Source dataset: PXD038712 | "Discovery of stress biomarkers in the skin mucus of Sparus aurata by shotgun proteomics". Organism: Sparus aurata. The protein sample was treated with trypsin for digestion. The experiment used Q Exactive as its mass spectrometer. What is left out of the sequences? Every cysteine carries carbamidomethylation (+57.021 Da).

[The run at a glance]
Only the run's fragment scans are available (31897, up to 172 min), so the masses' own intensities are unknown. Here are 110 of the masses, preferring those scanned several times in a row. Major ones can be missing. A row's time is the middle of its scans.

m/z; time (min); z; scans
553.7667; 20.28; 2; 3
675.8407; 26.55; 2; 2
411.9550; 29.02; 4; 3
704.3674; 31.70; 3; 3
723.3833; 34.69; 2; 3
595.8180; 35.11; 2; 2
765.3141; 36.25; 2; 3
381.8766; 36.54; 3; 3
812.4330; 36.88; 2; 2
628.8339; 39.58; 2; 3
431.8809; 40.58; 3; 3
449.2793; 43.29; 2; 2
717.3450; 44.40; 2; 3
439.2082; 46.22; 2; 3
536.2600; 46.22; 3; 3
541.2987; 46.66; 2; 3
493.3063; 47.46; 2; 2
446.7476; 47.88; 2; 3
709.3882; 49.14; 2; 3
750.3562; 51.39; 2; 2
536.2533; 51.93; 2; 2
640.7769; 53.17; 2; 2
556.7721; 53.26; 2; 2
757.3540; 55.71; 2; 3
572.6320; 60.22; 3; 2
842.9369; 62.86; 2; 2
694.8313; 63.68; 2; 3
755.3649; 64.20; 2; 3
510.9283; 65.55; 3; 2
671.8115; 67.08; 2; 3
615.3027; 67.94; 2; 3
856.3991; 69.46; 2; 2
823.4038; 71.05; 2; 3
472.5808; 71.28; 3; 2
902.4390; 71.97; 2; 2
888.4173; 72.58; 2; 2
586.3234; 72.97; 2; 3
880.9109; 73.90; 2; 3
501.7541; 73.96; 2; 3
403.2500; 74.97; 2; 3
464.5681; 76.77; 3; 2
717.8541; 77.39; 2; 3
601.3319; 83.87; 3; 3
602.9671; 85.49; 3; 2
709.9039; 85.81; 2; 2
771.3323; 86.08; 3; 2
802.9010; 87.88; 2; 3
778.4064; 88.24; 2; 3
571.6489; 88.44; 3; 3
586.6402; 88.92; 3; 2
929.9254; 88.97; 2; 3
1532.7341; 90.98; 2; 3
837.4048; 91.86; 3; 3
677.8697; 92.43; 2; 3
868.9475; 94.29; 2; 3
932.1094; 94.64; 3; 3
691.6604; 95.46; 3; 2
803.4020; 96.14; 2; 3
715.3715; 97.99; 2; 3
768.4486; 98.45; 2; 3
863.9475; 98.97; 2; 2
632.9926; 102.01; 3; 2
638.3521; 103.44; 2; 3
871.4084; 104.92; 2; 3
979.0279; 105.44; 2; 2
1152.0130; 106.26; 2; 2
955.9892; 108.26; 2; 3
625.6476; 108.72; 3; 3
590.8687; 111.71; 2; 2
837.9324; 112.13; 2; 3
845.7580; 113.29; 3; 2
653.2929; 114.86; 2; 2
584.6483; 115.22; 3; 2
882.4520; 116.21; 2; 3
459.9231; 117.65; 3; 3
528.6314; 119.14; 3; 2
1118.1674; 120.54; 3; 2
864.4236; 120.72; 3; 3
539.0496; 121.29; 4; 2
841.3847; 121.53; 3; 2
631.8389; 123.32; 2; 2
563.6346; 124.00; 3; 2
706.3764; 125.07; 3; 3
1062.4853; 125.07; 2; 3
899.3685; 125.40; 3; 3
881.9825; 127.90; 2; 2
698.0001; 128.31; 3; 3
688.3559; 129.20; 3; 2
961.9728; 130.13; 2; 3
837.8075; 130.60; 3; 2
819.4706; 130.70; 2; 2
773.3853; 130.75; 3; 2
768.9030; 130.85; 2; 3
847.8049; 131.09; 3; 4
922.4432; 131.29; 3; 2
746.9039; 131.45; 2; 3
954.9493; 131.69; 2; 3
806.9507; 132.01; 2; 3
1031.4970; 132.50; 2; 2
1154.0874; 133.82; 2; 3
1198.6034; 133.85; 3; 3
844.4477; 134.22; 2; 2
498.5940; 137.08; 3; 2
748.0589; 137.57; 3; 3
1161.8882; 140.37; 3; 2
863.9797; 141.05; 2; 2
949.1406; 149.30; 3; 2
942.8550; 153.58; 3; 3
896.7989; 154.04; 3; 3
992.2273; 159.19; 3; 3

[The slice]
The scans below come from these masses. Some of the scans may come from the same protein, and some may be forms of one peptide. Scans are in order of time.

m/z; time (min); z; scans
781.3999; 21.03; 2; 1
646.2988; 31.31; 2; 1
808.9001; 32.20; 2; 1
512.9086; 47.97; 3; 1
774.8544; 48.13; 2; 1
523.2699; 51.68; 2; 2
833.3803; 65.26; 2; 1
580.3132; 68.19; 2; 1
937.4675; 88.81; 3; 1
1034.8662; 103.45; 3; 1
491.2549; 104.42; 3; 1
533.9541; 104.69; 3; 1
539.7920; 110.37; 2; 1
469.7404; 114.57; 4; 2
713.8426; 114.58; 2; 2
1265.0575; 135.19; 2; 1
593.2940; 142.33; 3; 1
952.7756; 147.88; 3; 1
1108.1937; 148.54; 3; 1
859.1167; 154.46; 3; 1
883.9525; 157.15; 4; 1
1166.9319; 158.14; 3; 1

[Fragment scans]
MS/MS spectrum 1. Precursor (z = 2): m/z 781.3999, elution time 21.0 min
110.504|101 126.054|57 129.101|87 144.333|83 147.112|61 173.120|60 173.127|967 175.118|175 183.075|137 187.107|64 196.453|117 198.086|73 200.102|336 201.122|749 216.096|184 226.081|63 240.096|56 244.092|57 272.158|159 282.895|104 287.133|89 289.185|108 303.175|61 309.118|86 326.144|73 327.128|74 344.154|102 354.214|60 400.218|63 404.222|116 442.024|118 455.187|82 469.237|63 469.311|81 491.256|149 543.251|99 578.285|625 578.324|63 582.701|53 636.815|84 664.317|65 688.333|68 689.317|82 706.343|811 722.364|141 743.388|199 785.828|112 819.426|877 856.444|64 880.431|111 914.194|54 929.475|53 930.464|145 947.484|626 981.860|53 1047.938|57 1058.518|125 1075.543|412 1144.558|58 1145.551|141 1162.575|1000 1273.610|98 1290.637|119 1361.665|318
Leading candidate: TVAQSQQIQSSTQR
Match confidence: 99%
What each peak is: y10 (1162.575) | a2 (173.127) | y7 (819.426) | y6 (706.343) | b2 (201.122) | y8 (947.484) | y5 (578.285) | y9 (1075.543) | internal AQ (200.102) | y12 (1361.665) | internal QS (216.096) | y1 (175.118) | b3 (272.158) | y4 (491.256) | y8-17 (930.464) | y10-17 (1145.551) | y13-17(2+) (722.364) | y9-17 (1058.518) | y11 (1290.637) | y3 (404.222) | internal QSQ (344.154) | y11-17 (1273.610) | internal AQS (287.133) | y11-18(2+) (636.815) | y6-17 (689.317) | internal QSQ-18 (326.144) | internal QS-18 (198.086) | y6-18 (688.333) | b8 (856.444) | b5-18 (469.237) | b4 (400.218) | y2 (303.175) | y10-18 (1144.558) | y8-18 (929.475)

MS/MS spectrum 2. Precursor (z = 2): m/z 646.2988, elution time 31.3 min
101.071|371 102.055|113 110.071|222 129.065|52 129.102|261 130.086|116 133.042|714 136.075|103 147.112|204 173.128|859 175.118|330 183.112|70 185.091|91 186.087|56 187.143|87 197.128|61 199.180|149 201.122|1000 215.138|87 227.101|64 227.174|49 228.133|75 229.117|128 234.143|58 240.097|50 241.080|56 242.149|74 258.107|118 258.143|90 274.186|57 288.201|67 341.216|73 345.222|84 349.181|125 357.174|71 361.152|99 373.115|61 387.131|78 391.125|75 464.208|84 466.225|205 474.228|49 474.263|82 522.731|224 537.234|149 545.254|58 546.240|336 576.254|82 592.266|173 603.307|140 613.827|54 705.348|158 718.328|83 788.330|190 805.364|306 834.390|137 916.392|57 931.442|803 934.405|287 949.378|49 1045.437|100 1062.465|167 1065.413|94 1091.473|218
Leading candidate: TVCPELQDSSR
Match confidence: 99%
What each peak is: b2 (201.122) | a2 (173.128) | y8 (931.442) | Imm-C(cam) (133.042) | Imm-Q (101.071) | y9(2+) (546.240) | y1 (175.118) | y9 (1091.473) | y8(2+) (466.225) | y5 (592.266) | y6 (705.348) | y9-18(2+) (537.234) | y7 (834.390) | y3 (349.181) | Imm-E (102.055) | b3 (361.152) | y4 (464.208) | internal CPE (387.131) | internal LQ (242.149) | internal LQD (357.174) | b2-18 (183.112) | internal PE (227.101)

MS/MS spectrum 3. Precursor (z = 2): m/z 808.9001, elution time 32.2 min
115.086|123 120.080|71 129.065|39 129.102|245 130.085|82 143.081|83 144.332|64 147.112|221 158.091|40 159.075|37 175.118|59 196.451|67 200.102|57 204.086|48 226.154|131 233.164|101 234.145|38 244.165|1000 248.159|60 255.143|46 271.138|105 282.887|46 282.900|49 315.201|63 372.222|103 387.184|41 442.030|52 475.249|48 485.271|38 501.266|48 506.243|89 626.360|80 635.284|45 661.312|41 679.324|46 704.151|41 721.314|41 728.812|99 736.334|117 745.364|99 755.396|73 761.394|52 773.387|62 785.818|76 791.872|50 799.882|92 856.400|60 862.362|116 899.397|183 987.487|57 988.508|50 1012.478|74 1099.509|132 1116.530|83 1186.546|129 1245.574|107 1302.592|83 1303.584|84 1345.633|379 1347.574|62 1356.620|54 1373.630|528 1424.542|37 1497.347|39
Leading candidate: LFSQREPEEEGAPK
Match confidence: 99%
What each peak is: y2 (244.165) | b12 (1373.630) | a12 (1345.633) | y1-18 (129.102) | y1 (147.112) | b9-17 (1099.509) | y2-18 (226.154) | b10 (1245.574) | y4 (372.222) | a2 (233.164) | b11+i (1303.584) | b11 (1302.592) | b9 (1116.530) | y1-17 (130.085) | Imm-F (120.080) | y3 (315.201) | y8 (856.400) | b8 (987.487) | b6 (761.394) | y5 (501.266) | internal GA (129.065)
Probable co-eluting peptide: AAQCSSIYTEEETK, 2+, precursor 808.86. Ions: b2 (143.081) | y2 (248.159) | b3 (271.138) | y4 (506.243) | y5 (635.284) | y6 (736.334) | y7 (899.397) | y8 (1012.478) | y10 (1186.546)

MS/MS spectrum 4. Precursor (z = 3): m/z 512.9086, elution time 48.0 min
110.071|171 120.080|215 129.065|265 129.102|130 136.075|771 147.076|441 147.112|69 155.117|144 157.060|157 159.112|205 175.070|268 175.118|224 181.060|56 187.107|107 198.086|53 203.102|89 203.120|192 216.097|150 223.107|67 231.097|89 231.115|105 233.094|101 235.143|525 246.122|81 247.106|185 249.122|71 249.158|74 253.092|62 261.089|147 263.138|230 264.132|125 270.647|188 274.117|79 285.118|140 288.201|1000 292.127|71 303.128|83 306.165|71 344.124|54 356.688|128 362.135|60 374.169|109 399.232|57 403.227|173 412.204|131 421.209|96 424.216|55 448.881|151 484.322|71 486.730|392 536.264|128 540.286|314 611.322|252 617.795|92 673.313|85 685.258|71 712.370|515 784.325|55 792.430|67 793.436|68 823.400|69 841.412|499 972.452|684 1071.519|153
Leading candidate: SSQYVMETAHDLR
Match confidence: 99%
What each peak is: y2 (288.201) | Imm-Y (136.075) | y8 (972.452) | internal YV-28 (235.143) | y6 (712.370) | y7 (841.412) | a2 (147.076) | y8(2+) (486.730) | y4 (540.286) | b2 (175.070) | y5 (611.322) | internal YV (263.138) | y1 (175.118) | internal VM-28 (203.120) | y4(2+) (270.647) | y3 (403.227) | Imm-H (110.071) | b2-18 (157.060) | y9 (1071.519) | internal SQ (216.097) | internal ME (261.089) | b3-18 (285.118) | y7-18(2+) (412.204) | y9(2+) (536.264) | y6(2+) (356.688) | internal QY-28 (264.132) | internal VM (231.115) | internal ME-28 (233.094) | y7(2+) (421.209) | y10(2+) (617.795) | internal ET (231.097) | internal ET-28 (203.102) | y11-17(2+) (673.313) | b3 (303.128) | internal QY (292.127) | y5(2+) (306.165) | y7-18 (823.400) | internal HD (253.092) | internal MET (362.135) | internal MET-18 (344.124) | internal SQ-18 (198.086)

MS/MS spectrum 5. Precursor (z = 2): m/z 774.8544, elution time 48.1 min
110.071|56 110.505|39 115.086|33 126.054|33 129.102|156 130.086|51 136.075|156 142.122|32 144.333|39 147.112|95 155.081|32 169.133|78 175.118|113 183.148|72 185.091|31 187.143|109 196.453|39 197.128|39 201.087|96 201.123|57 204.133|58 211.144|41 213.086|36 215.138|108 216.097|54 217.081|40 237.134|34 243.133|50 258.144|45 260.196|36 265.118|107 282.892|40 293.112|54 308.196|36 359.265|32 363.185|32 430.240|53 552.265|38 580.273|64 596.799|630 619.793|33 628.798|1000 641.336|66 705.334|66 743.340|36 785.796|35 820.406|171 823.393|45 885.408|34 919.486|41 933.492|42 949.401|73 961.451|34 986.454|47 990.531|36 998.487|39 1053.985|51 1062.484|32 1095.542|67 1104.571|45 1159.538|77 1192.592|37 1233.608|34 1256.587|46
Leading candidate: YEPPIEDGAM(+15.99)PSAR
Match confidence: 99%
What each peak is: y12(2+) (628.798) | y12-64(2+) (596.799) | Imm-Y (136.075) | y1 (175.118) | a2 (265.118) | y11 (1159.538) | y9 (949.401) | y11-64 (1095.542) | y7-64 (641.336) | y7 (705.334) | y11(2+) (580.273) | b2 (293.112) | y4 (430.240) | y12 (1256.587) | y10-64 (998.487) | internal PPIED (552.265) | y12-64 (1192.592) | internal PPI (308.196) | y9-64 (885.408) | y12-18(2+) (619.793) | y10 (1062.484)

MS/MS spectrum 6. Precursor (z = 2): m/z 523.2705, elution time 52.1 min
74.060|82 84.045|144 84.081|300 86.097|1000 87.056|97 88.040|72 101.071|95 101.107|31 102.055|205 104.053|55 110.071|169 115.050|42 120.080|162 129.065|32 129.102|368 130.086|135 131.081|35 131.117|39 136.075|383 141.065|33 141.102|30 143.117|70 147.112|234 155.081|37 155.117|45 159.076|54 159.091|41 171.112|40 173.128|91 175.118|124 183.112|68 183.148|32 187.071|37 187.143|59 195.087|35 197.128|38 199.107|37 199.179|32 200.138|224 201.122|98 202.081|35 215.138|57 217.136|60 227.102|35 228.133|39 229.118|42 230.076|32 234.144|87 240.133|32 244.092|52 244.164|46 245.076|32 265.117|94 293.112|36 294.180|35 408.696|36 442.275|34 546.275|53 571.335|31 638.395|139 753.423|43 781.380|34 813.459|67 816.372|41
Leading candidate: YEDPVLGPR
Match confidence: 98%
What each peak is: Imm-L/I (86.097) | Imm-Y (136.075) | Imm-E (102.055) | Imm-E-18 (84.045) | y6 (638.395) | y1 (175.118) | a2 (265.117) | Imm-D (88.040) | y7 (753.423) | b2 (293.112) | y4 (442.275)

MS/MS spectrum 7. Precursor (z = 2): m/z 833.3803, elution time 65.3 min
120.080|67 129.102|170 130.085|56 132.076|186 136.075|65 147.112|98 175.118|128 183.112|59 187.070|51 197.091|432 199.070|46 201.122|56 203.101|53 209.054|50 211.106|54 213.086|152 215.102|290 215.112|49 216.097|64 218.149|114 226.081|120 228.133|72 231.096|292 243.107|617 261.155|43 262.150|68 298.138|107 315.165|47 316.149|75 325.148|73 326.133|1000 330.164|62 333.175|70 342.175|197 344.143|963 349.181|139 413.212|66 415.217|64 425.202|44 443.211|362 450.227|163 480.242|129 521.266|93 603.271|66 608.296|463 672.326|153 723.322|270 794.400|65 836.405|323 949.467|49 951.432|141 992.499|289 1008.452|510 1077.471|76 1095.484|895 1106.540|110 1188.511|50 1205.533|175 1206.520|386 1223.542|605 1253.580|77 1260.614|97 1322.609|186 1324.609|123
Leading candidate: (+42.01)-ATEVQSGDLDSATSSR
Match confidence: 99%
What each peak is: b3-18 (326.133) | b3 (344.143) | y11 (1095.484) | y12 (1223.542) | y10 (1008.452) | y6 (608.296) | b2-18 (197.091) | y12-17 (1206.520) | b4 (443.211) | y8 (836.405) | internal TE (231.096) | b2 (215.102) | y7 (723.322) | y13 (1322.609) | y12-18 (1205.533) | y4 (450.227) | internal TE-18 (213.086) | y9 (951.432) | y3 (349.181) | y1 (175.118) | y5 (521.266) | y11-18 (1077.471) | a3 (316.149) | internal VQ (228.133) | y2 (262.150) | y12-18(2+) (603.271) | internal QS (216.097) | a4 (415.217) | internal TEV (330.164) | internal TE-28 (203.101) | internal VQS (315.165) | b4-18 (425.202)

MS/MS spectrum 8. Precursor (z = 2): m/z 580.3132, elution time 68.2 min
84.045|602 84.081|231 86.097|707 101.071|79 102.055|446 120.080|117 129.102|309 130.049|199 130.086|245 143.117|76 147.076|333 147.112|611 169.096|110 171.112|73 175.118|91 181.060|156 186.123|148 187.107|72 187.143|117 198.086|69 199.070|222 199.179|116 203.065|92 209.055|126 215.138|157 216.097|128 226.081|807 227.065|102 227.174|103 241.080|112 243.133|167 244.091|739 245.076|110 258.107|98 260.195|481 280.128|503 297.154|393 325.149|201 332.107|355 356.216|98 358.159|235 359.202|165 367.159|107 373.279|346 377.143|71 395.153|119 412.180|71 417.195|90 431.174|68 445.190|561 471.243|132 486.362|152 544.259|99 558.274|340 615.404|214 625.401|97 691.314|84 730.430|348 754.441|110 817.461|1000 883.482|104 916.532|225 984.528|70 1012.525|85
Leading candidate: ENVSDEIIIK
Match confidence: 99%
What each peak is: y7 (817.461) | b2-18 (226.081) | b2 (244.091) | Imm-L/I (86.097) | y1 (147.112) | Imm-E-18 (84.045) | internal SDEI (445.190) | y2 (260.195) | a1 (102.055) | internal SDE (332.107) | y6 (730.430) | y3 (373.279) | y1-18 (129.102) | y1-17 (130.086) | internal DEI (358.159) | Imm-K-17 (84.081) | y8 (916.532) | y5 (615.404) | b3-18 (325.149) | internal EI (243.133) | internal EI-28 (215.138) | y4 (486.362) | internal DEII (471.243) | a2 (216.097) | internal II-28 (199.179) | internal VS-18 (169.096) | internal DE (245.076) | internal II (227.174) | b2-17 (227.065) | internal EII (356.216) | internal SD (203.065) | internal VS (187.107) | b4-18 (412.180) | internal VSDE (431.174)

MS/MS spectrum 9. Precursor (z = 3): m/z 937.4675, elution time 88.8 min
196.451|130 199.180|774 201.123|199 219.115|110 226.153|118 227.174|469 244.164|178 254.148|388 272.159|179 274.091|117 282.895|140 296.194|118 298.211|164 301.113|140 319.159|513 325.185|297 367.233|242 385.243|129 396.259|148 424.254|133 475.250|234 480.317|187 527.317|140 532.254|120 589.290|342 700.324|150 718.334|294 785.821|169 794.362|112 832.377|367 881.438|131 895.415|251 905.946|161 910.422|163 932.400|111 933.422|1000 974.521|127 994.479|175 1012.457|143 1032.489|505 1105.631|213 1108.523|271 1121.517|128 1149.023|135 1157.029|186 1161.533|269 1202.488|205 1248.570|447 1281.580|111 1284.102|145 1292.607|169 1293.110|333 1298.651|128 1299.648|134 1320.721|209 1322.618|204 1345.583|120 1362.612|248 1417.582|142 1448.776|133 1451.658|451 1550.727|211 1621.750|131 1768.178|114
Leading candidate: LLASLAALGHSASQQNSEVTNENGVGDK
Match confidence: 99%
What each peak is: y9 (933.422) | a2 (199.180) | y3 (319.159) | y10 (1032.489) | b2 (227.174) | y12 (1248.570) | y8 (832.377) | y6 (589.290) | y26(2+)+i (1293.110) | y7 (718.334) | y11 (1161.533) | y13 (1362.612) | b4-18 (367.233) | y5 (475.250) | b12 (1105.631) | b14 (1320.721) | internal SL (201.123) | b5-18 (480.317) | y23(2+) (1157.029) | internal LAS (272.159) | y26(2+) (1292.607) | b3 (298.211) | y7-18 (700.324) | y26-17(2+) (1284.102) | internal ENG (301.113) | b15 (1448.776) | b18-17(2+) (881.438) | b4 (385.243) | y22(2+) (1121.517) | y13-17 (1345.583)
Probable co-eluting peptide: GPVAVEDVNVTFEDQQK, 2+, precursor 937.96. Ions: b3 (254.148) | b4 (325.185) | b5 (424.254) | y6 (794.362) | y7 (895.415) | y8 (994.479) | y9 (1108.523) | y11 (1322.618) | y12 (1451.658) | y13 (1550.727)

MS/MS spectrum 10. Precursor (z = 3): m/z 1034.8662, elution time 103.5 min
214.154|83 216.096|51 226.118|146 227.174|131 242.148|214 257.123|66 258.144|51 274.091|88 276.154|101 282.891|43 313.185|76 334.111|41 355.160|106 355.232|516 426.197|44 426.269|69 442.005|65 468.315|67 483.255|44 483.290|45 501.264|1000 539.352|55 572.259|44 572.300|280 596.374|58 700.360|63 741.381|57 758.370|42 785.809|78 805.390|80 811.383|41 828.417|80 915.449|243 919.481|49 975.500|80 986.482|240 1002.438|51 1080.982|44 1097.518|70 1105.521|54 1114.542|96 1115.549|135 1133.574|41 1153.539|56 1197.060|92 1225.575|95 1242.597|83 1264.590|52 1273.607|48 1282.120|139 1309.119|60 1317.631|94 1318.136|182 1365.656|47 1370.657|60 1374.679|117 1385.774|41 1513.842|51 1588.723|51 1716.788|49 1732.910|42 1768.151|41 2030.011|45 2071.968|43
Leading candidate: no confident match

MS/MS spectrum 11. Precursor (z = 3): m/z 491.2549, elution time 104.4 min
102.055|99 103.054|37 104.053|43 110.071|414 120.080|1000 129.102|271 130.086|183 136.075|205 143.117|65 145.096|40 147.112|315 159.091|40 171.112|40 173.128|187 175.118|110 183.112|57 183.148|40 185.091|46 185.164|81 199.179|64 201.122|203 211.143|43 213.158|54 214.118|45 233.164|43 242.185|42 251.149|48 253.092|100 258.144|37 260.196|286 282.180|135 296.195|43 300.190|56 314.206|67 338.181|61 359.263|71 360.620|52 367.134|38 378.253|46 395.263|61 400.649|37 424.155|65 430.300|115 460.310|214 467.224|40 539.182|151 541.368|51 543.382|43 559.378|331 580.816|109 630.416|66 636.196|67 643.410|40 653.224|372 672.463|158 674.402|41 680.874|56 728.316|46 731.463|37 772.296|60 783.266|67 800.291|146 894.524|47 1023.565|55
Leading candidate: HDNGDNFLVTVLK
Match confidence: 99%
What each peak is: Imm-F (120.080) | Imm-H (110.071) | b6 (653.224) | y5 (559.378) | y1 (147.112) | y2 (260.196) | y1-18 (129.102) | y4 (460.310) | internal VT (201.122) | internal VT-28 (173.128) | y1-17 (130.086) | y6 (672.463) | b5 (539.182) | b7 (800.291) | internal VTV-18 (282.180) | b2 (253.092) | internal LV-28 (185.164) | y3 (359.263) | b6-17 (636.196) | b7-17 (783.266) | internal LVT (314.206) | b4 (424.155) | a7 (772.296) | internal VT-18 (183.112) | internal VTV (300.190) | internal LV (213.158) | y5-18 (541.368) | internal LVT-18 (296.195) | y2-18 (242.185) | b3 (367.134) | b7(2+) (400.649)

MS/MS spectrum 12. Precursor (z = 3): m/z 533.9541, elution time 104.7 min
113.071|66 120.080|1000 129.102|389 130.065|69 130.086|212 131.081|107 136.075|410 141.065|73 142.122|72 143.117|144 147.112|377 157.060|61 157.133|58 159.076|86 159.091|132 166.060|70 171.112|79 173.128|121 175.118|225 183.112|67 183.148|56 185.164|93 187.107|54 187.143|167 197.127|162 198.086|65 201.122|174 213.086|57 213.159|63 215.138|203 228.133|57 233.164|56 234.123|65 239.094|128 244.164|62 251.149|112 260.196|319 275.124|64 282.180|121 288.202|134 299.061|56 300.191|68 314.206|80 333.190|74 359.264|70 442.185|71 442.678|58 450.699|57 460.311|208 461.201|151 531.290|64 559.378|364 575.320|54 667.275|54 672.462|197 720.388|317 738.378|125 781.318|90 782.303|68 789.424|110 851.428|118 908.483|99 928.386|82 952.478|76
Relative to scan 11, this peptide measures about 128.10 Da heavier. Shared peaks include that scan's y1, y2, y3, y4, y5 and y6. Shifted by that mass: that scan's b5 to 667.275 (b6 here), b6 to 781.318 (b7 here), b7 to 928.386 (b8 here).
Leading candidate: KHDNGDNFLVTVLK
Match confidence: 99%
What each peak is: Imm-F (120.080) | y1-18 (129.102) | y1 (147.112) | y5 (559.378) | y2 (260.196) | y1-17 (130.086) | y4 (460.311) | y6 (672.462) | internal VTV-18 (282.180) | b7 (781.318) | b8 (928.386) | internal LVT (314.206) | y3 (359.264) | internal VTV (300.191) | b6 (667.275)

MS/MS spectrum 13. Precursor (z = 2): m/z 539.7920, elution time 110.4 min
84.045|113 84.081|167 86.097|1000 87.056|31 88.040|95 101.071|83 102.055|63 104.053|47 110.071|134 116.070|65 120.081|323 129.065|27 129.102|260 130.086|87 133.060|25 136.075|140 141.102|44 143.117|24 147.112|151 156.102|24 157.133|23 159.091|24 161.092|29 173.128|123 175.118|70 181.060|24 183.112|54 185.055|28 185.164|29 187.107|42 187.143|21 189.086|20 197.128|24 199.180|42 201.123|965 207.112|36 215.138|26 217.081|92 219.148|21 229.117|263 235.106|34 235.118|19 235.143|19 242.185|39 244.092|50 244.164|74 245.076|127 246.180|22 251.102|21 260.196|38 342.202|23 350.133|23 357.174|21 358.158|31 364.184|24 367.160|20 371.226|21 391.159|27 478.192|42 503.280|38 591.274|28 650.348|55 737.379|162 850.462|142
Leading candidate: DILSFDQIK
Match confidence: 99%
What each peak is: Imm-L/I (86.097) | a2 (201.123) | Imm-F (120.081) | b2 (229.117) | y1-18 (129.102) | Imm-K-17 (84.081) | y6 (737.379) | y1 (147.112) | y7 (850.462) | Imm-Q-17 (84.045) | a1 (88.040) | y1-17 (130.086) | Imm-Q (101.071) | y5 (650.348) | internal DQ (244.092) | internal SFDQ (478.192) | y2-18 (242.185) | y2 (260.196) | y4 (503.280) | internal SF-28 (207.112) | internal SF (235.106) | internal FDQ (391.159) | internal SFD (350.133) | b3 (342.202) | internal DQI (357.174) | y3-17 (371.226)

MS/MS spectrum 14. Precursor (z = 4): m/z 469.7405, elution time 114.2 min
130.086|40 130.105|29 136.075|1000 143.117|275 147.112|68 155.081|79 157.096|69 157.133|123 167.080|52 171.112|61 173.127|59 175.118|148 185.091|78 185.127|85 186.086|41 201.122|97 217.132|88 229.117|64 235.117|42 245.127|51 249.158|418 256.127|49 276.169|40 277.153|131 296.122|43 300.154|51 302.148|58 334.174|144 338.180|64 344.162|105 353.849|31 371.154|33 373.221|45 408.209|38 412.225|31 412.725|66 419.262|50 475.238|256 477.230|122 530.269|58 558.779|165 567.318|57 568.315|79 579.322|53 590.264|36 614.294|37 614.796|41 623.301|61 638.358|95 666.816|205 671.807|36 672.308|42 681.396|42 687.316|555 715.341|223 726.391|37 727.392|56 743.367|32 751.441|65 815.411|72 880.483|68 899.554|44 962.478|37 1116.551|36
Leading candidate: YLGLPSEGPFKPDHYR
Match confidence: 99%
What each peak is: Imm-Y (136.075) | y5 (687.316) | a2 (249.158) | internal LG-28 (143.117) | y3 (475.238) | y12(2+) (715.341) | y11(2+) (666.816) | y9(2+) (558.779) | y1 (175.118) | b3 (334.174) | b2 (277.153) | y12(3+) (477.230) | y5(2+) (344.162) | internal PF-28 (217.132) | internal GP (155.081) | internal PS (185.091) | y6 (815.411) | internal PS-28 (157.096) | y2 (338.180) | internal LG (171.112) | y10(2+) (623.301) | internal GPF (302.148) | y8(2+) (530.269) | internal PS-18 (167.080) | internal PF (245.127) | internal PFK (373.221) | y10-18(2+)+i (614.796) | internal FK (276.169) | y6(2+) (408.209) | y10-18(2+) (614.294) | y7 (962.478) | y9 (1116.551) | y4 (590.264) | internal PSEG (371.154) | y8(3+) (353.849)

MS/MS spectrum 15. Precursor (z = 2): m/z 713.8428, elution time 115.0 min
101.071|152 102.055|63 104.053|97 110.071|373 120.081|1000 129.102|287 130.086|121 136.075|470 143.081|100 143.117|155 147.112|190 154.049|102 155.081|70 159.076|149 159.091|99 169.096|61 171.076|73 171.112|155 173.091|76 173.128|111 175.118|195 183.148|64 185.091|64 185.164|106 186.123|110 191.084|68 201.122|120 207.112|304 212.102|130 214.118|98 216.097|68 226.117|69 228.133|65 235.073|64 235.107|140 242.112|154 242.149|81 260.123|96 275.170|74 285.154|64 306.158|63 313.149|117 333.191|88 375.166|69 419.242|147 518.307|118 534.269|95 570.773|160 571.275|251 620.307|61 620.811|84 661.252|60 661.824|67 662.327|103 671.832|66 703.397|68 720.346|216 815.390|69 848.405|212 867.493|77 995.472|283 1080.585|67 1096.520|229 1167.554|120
Leading candidate: TGTATFQWDIMR
Match confidence: 99%
What each peak is: Imm-F (120.081) | y7 (995.472) | y8 (1096.520) | y5 (720.346) | y6 (848.405) | y1 (175.118) | b3-18 (242.112) | Imm-Q (101.071) | b2 (159.076) | y3 (419.242) | y9 (1167.554) | b4-18 (313.149) | Imm-W (159.091) | Imm-M (104.053) | b3 (260.123) | y4 (534.269) | y2 (306.158)

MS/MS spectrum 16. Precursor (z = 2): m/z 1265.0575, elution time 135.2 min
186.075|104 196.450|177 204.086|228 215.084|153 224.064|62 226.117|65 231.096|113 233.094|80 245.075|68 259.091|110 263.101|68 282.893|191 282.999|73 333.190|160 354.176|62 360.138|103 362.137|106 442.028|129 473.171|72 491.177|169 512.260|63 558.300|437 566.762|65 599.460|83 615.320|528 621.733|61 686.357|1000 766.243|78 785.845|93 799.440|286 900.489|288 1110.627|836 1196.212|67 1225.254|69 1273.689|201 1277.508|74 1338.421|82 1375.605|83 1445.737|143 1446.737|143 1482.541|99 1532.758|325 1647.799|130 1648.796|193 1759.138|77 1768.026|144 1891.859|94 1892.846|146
Leading candidate: MTEEFDEDSGDYPLTIAGPQWK
Match confidence: 99%
What each peak is: y6 (686.357) | y10 (1110.627) | y5 (615.320) | y4 (558.300) | y14 (1532.758) | y8 (900.489) | y7 (799.440) | y11 (1273.689) | y15+i (1648.796) | b4 (491.177) | y2 (333.190) | b2-18 (215.084) | y13+i (1446.737) | y13 (1445.737) | y15 (1647.799) | internal TE (231.096) | internal EE (259.091) | b3 (362.137) | internal TEE (360.138) | y17 (1891.859) | b2 (233.094) | b4-18 (473.171) | internal FD (263.101) | internal DE (245.075) | internal PQ (226.117) | internal AGPQ (354.176)

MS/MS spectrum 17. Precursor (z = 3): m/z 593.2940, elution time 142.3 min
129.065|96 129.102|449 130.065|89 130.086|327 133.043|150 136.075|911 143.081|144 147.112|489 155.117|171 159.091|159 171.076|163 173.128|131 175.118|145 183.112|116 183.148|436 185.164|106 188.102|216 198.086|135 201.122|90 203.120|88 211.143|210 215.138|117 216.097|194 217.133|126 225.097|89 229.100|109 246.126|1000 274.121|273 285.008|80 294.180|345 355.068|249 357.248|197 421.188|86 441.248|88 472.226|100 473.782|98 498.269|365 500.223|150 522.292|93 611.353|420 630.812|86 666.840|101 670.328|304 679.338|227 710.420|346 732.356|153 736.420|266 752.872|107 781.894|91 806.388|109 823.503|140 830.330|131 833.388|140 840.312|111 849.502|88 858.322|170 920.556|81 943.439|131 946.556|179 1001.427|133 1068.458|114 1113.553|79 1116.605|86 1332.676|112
Leading candidate: CLFPFGLHCTGMPIK
Match confidence: 99%
What each peak is: a2 (246.126) | y1 (147.112) | y1-18 (129.102) | y1-17 (130.086) | y12-18(2+) (670.328) | b2 (274.121) | y12(2+) (679.338) | y3 (357.248) | a1 (133.043) | y8 (943.439) | y7 (806.388) | y13(2+) (752.872) | y8(2+) (472.226) | b3 (421.188) | y11(2+) (630.812) | y10 (1113.553)

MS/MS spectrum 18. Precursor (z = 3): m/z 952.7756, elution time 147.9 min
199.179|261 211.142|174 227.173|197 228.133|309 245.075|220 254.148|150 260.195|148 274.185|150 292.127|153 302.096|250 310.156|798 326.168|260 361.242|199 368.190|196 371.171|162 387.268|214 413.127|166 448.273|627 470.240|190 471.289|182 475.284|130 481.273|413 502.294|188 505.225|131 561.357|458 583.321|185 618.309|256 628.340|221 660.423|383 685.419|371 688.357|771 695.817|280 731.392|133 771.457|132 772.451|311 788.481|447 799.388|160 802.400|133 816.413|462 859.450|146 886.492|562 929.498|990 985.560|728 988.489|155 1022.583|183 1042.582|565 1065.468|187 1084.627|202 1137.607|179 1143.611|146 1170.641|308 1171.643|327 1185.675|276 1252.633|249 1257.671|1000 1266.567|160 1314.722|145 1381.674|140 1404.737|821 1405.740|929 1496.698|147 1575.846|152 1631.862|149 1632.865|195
Leading candidate: LLEDFLQEGEDADEDDAYQVLSTLK
Match confidence: 90%
What each peak is: y4 (448.273) | y5 (561.357) | y7 (788.481) | y6 (660.423) | a2 (199.179) | b5 (618.309) | internal GED (302.096) | y11 (1252.633) | y3 (361.242) | b2 (227.173) | y9 (1022.583) | y10 (1137.607) | b8 (988.489) | y2 (260.195) | y13 (1496.698) | b7 (859.450) | y12 (1381.674) | b6 (731.392) | y7-17 (771.457) | internal LEDF (505.225)

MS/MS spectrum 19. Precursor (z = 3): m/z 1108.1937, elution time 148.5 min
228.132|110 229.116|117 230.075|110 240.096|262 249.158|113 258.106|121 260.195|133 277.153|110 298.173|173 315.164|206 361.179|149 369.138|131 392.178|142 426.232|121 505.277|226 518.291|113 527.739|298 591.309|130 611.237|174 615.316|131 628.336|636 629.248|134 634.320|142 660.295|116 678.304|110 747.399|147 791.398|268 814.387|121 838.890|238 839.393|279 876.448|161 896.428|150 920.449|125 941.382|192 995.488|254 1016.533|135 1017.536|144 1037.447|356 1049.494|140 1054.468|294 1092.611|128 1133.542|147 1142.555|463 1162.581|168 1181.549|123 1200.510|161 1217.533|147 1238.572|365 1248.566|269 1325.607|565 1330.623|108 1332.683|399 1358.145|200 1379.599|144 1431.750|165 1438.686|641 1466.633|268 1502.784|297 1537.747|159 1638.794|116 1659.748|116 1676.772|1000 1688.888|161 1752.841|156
Leading candidate: QQEQDPTNLYISNLP(+15.99)VSMDEQELENMLK
Match confidence: 75%
Could also be: QQEQDPTNLYISNLPVSM(+15.99)DEQELENMLK 25%
Positional isomers that this scan does not fully resolve.
What each peak is (best match): b9-17 (1037.447) | b9 (1054.468) | y10 (1248.566) | y12 (1466.633) | b2-17 (240.096) | y4 (505.277) | internal ISN (315.164) | b8 (941.382) | b5-18 (611.237) | y7 (876.448) | b10-17 (1200.510) | y15(2+) (896.428) | y9 (1133.542) | b10 (1217.533) | y6 (747.399) | y11 (1379.599) | y5 (634.320) | b5 (629.248) | y2 (260.195) | b3-17 (369.138) | internal PTNL (426.232) | b11 (1330.623)

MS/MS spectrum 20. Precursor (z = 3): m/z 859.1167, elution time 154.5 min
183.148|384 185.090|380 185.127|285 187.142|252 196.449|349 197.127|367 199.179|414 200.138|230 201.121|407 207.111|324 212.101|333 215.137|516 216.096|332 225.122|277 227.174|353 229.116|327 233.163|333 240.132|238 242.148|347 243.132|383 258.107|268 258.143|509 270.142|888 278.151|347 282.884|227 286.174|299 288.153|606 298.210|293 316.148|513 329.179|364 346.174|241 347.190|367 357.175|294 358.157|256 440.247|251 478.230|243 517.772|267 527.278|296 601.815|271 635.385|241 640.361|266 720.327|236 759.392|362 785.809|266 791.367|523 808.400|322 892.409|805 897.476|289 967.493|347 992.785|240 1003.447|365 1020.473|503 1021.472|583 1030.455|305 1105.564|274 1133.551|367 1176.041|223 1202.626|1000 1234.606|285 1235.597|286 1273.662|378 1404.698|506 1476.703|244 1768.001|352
Leading candidate: SSILGSLLSQLNQTLQTANQMAEK
Match confidence: 90%
What each peak is: b3-18 (270.142) | y8 (892.409) | b3 (288.153) | y9+i (1021.472) | y7 (791.367) | y2-18 (258.143) | y9 (1020.473) | y3 (347.190) | y10 (1133.551) | y9-17 (1003.447) | y3-18 (329.179) | b6-18 (527.278) | y11 (1234.606) | b7-18 (640.361) | b5-18 (440.247) | y13 (1476.703) | y4 (478.230) | y6 (720.327)

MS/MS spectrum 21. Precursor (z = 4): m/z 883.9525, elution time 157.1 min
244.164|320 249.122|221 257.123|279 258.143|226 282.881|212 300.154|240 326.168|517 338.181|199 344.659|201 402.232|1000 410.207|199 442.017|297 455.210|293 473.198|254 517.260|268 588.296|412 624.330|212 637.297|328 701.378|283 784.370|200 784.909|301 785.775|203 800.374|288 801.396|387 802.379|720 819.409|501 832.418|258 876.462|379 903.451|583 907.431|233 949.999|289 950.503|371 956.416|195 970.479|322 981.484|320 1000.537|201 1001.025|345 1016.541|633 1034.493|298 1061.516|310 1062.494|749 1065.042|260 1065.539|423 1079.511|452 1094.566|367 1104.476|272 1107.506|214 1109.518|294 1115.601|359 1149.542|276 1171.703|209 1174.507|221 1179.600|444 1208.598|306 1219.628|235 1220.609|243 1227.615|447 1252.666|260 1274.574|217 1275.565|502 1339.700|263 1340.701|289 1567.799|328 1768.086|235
Leading candidate: QQQPHSLPYPDIETFAIDLSHVLAMIADGPTK
Match confidence: 99%
What each peak is: y4 (402.232) | b9-17 (1062.494) | b7-17 (802.379) | y10 (1016.541) | y9 (903.451) | internal PDI (326.168) | b7 (819.409) | b9 (1079.511) | y23(2+) (1227.615) | y20(2+)+i (1065.539) | y6 (588.296) | b7-18 (801.396) | y17(2+) (876.462) | y18(2+)+i (950.503) | y11 (1115.601) | b11-18(2+) (637.297) | y15 (1567.799) | b9-18 (1061.516) | internal PDIE (455.210) | y13+i (1340.701) | y18(2+) (949.999) | y7 (701.378) | b2 (257.123) | y5 (517.260) | y13 (1339.700) | y20(2+) (1065.042) | y12 (1252.666) | y8 (832.418) | internal PYPD (473.198) | internal AID (300.154) | internal TF (249.122) | b11-17 (1274.574) | y19(2+) (1000.537) | b6-18(2+) (344.659) | b7(2+) (410.207) | internal HSL (338.181)

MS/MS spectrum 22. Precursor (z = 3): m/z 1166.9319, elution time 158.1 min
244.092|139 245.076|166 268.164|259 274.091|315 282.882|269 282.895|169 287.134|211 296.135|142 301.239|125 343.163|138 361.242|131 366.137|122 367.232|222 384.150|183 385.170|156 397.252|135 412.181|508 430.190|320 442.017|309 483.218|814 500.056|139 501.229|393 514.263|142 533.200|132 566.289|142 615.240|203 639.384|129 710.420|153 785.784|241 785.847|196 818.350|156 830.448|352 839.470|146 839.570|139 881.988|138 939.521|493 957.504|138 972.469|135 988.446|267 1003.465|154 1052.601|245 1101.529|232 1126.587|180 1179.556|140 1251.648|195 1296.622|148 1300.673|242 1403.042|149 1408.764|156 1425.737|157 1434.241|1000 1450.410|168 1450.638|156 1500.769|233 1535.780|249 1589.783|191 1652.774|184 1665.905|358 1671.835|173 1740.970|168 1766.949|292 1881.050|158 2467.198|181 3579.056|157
Leading candidate: DVNTAMPAVVCGFQELTGSLQDLLTQALEHIK
Match confidence: 90%
What each peak is: y26(2+) (1434.241) | b5-18 (483.218) | b4-18 (412.181) | y8 (939.521) | b5 (501.229) | y15 (1665.905) | b4 (430.190) | y16 (1766.949) | internal PAV (268.164) | y9 (1052.601) | y23(2+) (1300.673) | internal PAVV (367.232) | internal NTA (287.134) | b6-17 (615.240) | y26-17(2+) (1425.737) | y12 (1408.764) | y6 (710.420) | y3 (397.252) | y5 (639.384)

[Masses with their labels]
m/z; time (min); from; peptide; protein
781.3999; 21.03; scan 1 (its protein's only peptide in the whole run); TVAQSQQIQSSTQR; RFC3 (rests on one peptide)
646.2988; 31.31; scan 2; TVCPELQDSSR; Im:7138535 (A0A671WVP8)
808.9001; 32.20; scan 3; LFSQREPEEEGAPK; STAG2
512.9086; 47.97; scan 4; SSQYVMETAHDLR; LARS1
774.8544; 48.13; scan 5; YEPPIEDGAM(+15.99)PSAR; CAPZB
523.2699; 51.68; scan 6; YEDPVLGPR; LARS1
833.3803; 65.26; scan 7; (+42.01)-ATEVQSGDLDSATSSR; ACBD3
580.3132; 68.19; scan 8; ENVSDEIIIK; LARS1
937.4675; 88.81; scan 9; LLASLAALGHSASQQNSEVTNENGVGDK; NAA25
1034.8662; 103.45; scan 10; unknown; -
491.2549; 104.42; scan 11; HDNGDNFLVTVLK; eif5a2
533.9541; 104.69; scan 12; KHDNGDNFLVTVLK; eif5a2
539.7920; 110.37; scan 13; DILSFDQIK; safb
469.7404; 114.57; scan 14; YLGLPSEGPFKPDHYR; AHCY
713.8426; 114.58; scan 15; TGTATFQWDIMR; LARS1
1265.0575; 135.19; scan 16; MTEEFDEDSGDYPLTIAGPQWK; STAG2
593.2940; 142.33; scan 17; CLFPFGLHCTGMPIK; LARS1
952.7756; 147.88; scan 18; LLEDFLQEGEDADEDDAYQVLSTLK; STAG2
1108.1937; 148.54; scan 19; QQEQDPTNLYISNLP(+15.99)VSMDEQELENMLK (site uncertain); RBMS3
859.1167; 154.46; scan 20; SSILGSLLSQLNQTLQTANQMAEK; NAA25
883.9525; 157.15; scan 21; QQQPHSLPYPDIETFAIDLSHVLAMIADGPTK; AMPD3
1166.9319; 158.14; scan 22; DVNTAMPAVVCGFQELTGSLQDLLTQALEHIK; NAA25

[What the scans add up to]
- Scans 3, 16 and 18: 3 peptides of Cohesin subunit SA (STAG2, A0A671YXC6). These scans cover residues 142-163, 430-443 and 662-686 of its 1272 residues.
- Scans 4, 6, 8, 15 and 17: 5 peptides of Leucine--tRNA ligase, cytoplasmic (LARS1, A0A671UWT6). These scans cover residues 85-99, 131-140, 154-165, 908-920 and 1128-1136 of its 1186 residues.
- Scans 9, 20 and 22: 3 peptides of N-alpha-acetyltransferase 25, NatB auxiliary subunit (NAA25, A0A671UG68). These scans cover residues 697-748 and 880-911 of its 972 residues.
- Scans 11 and 12: 2 peptides of Eukaryotic translation initiation factor 5A (eif5a2, A0A671YTM4). These scans cover residues 127-140 of its 154 residues.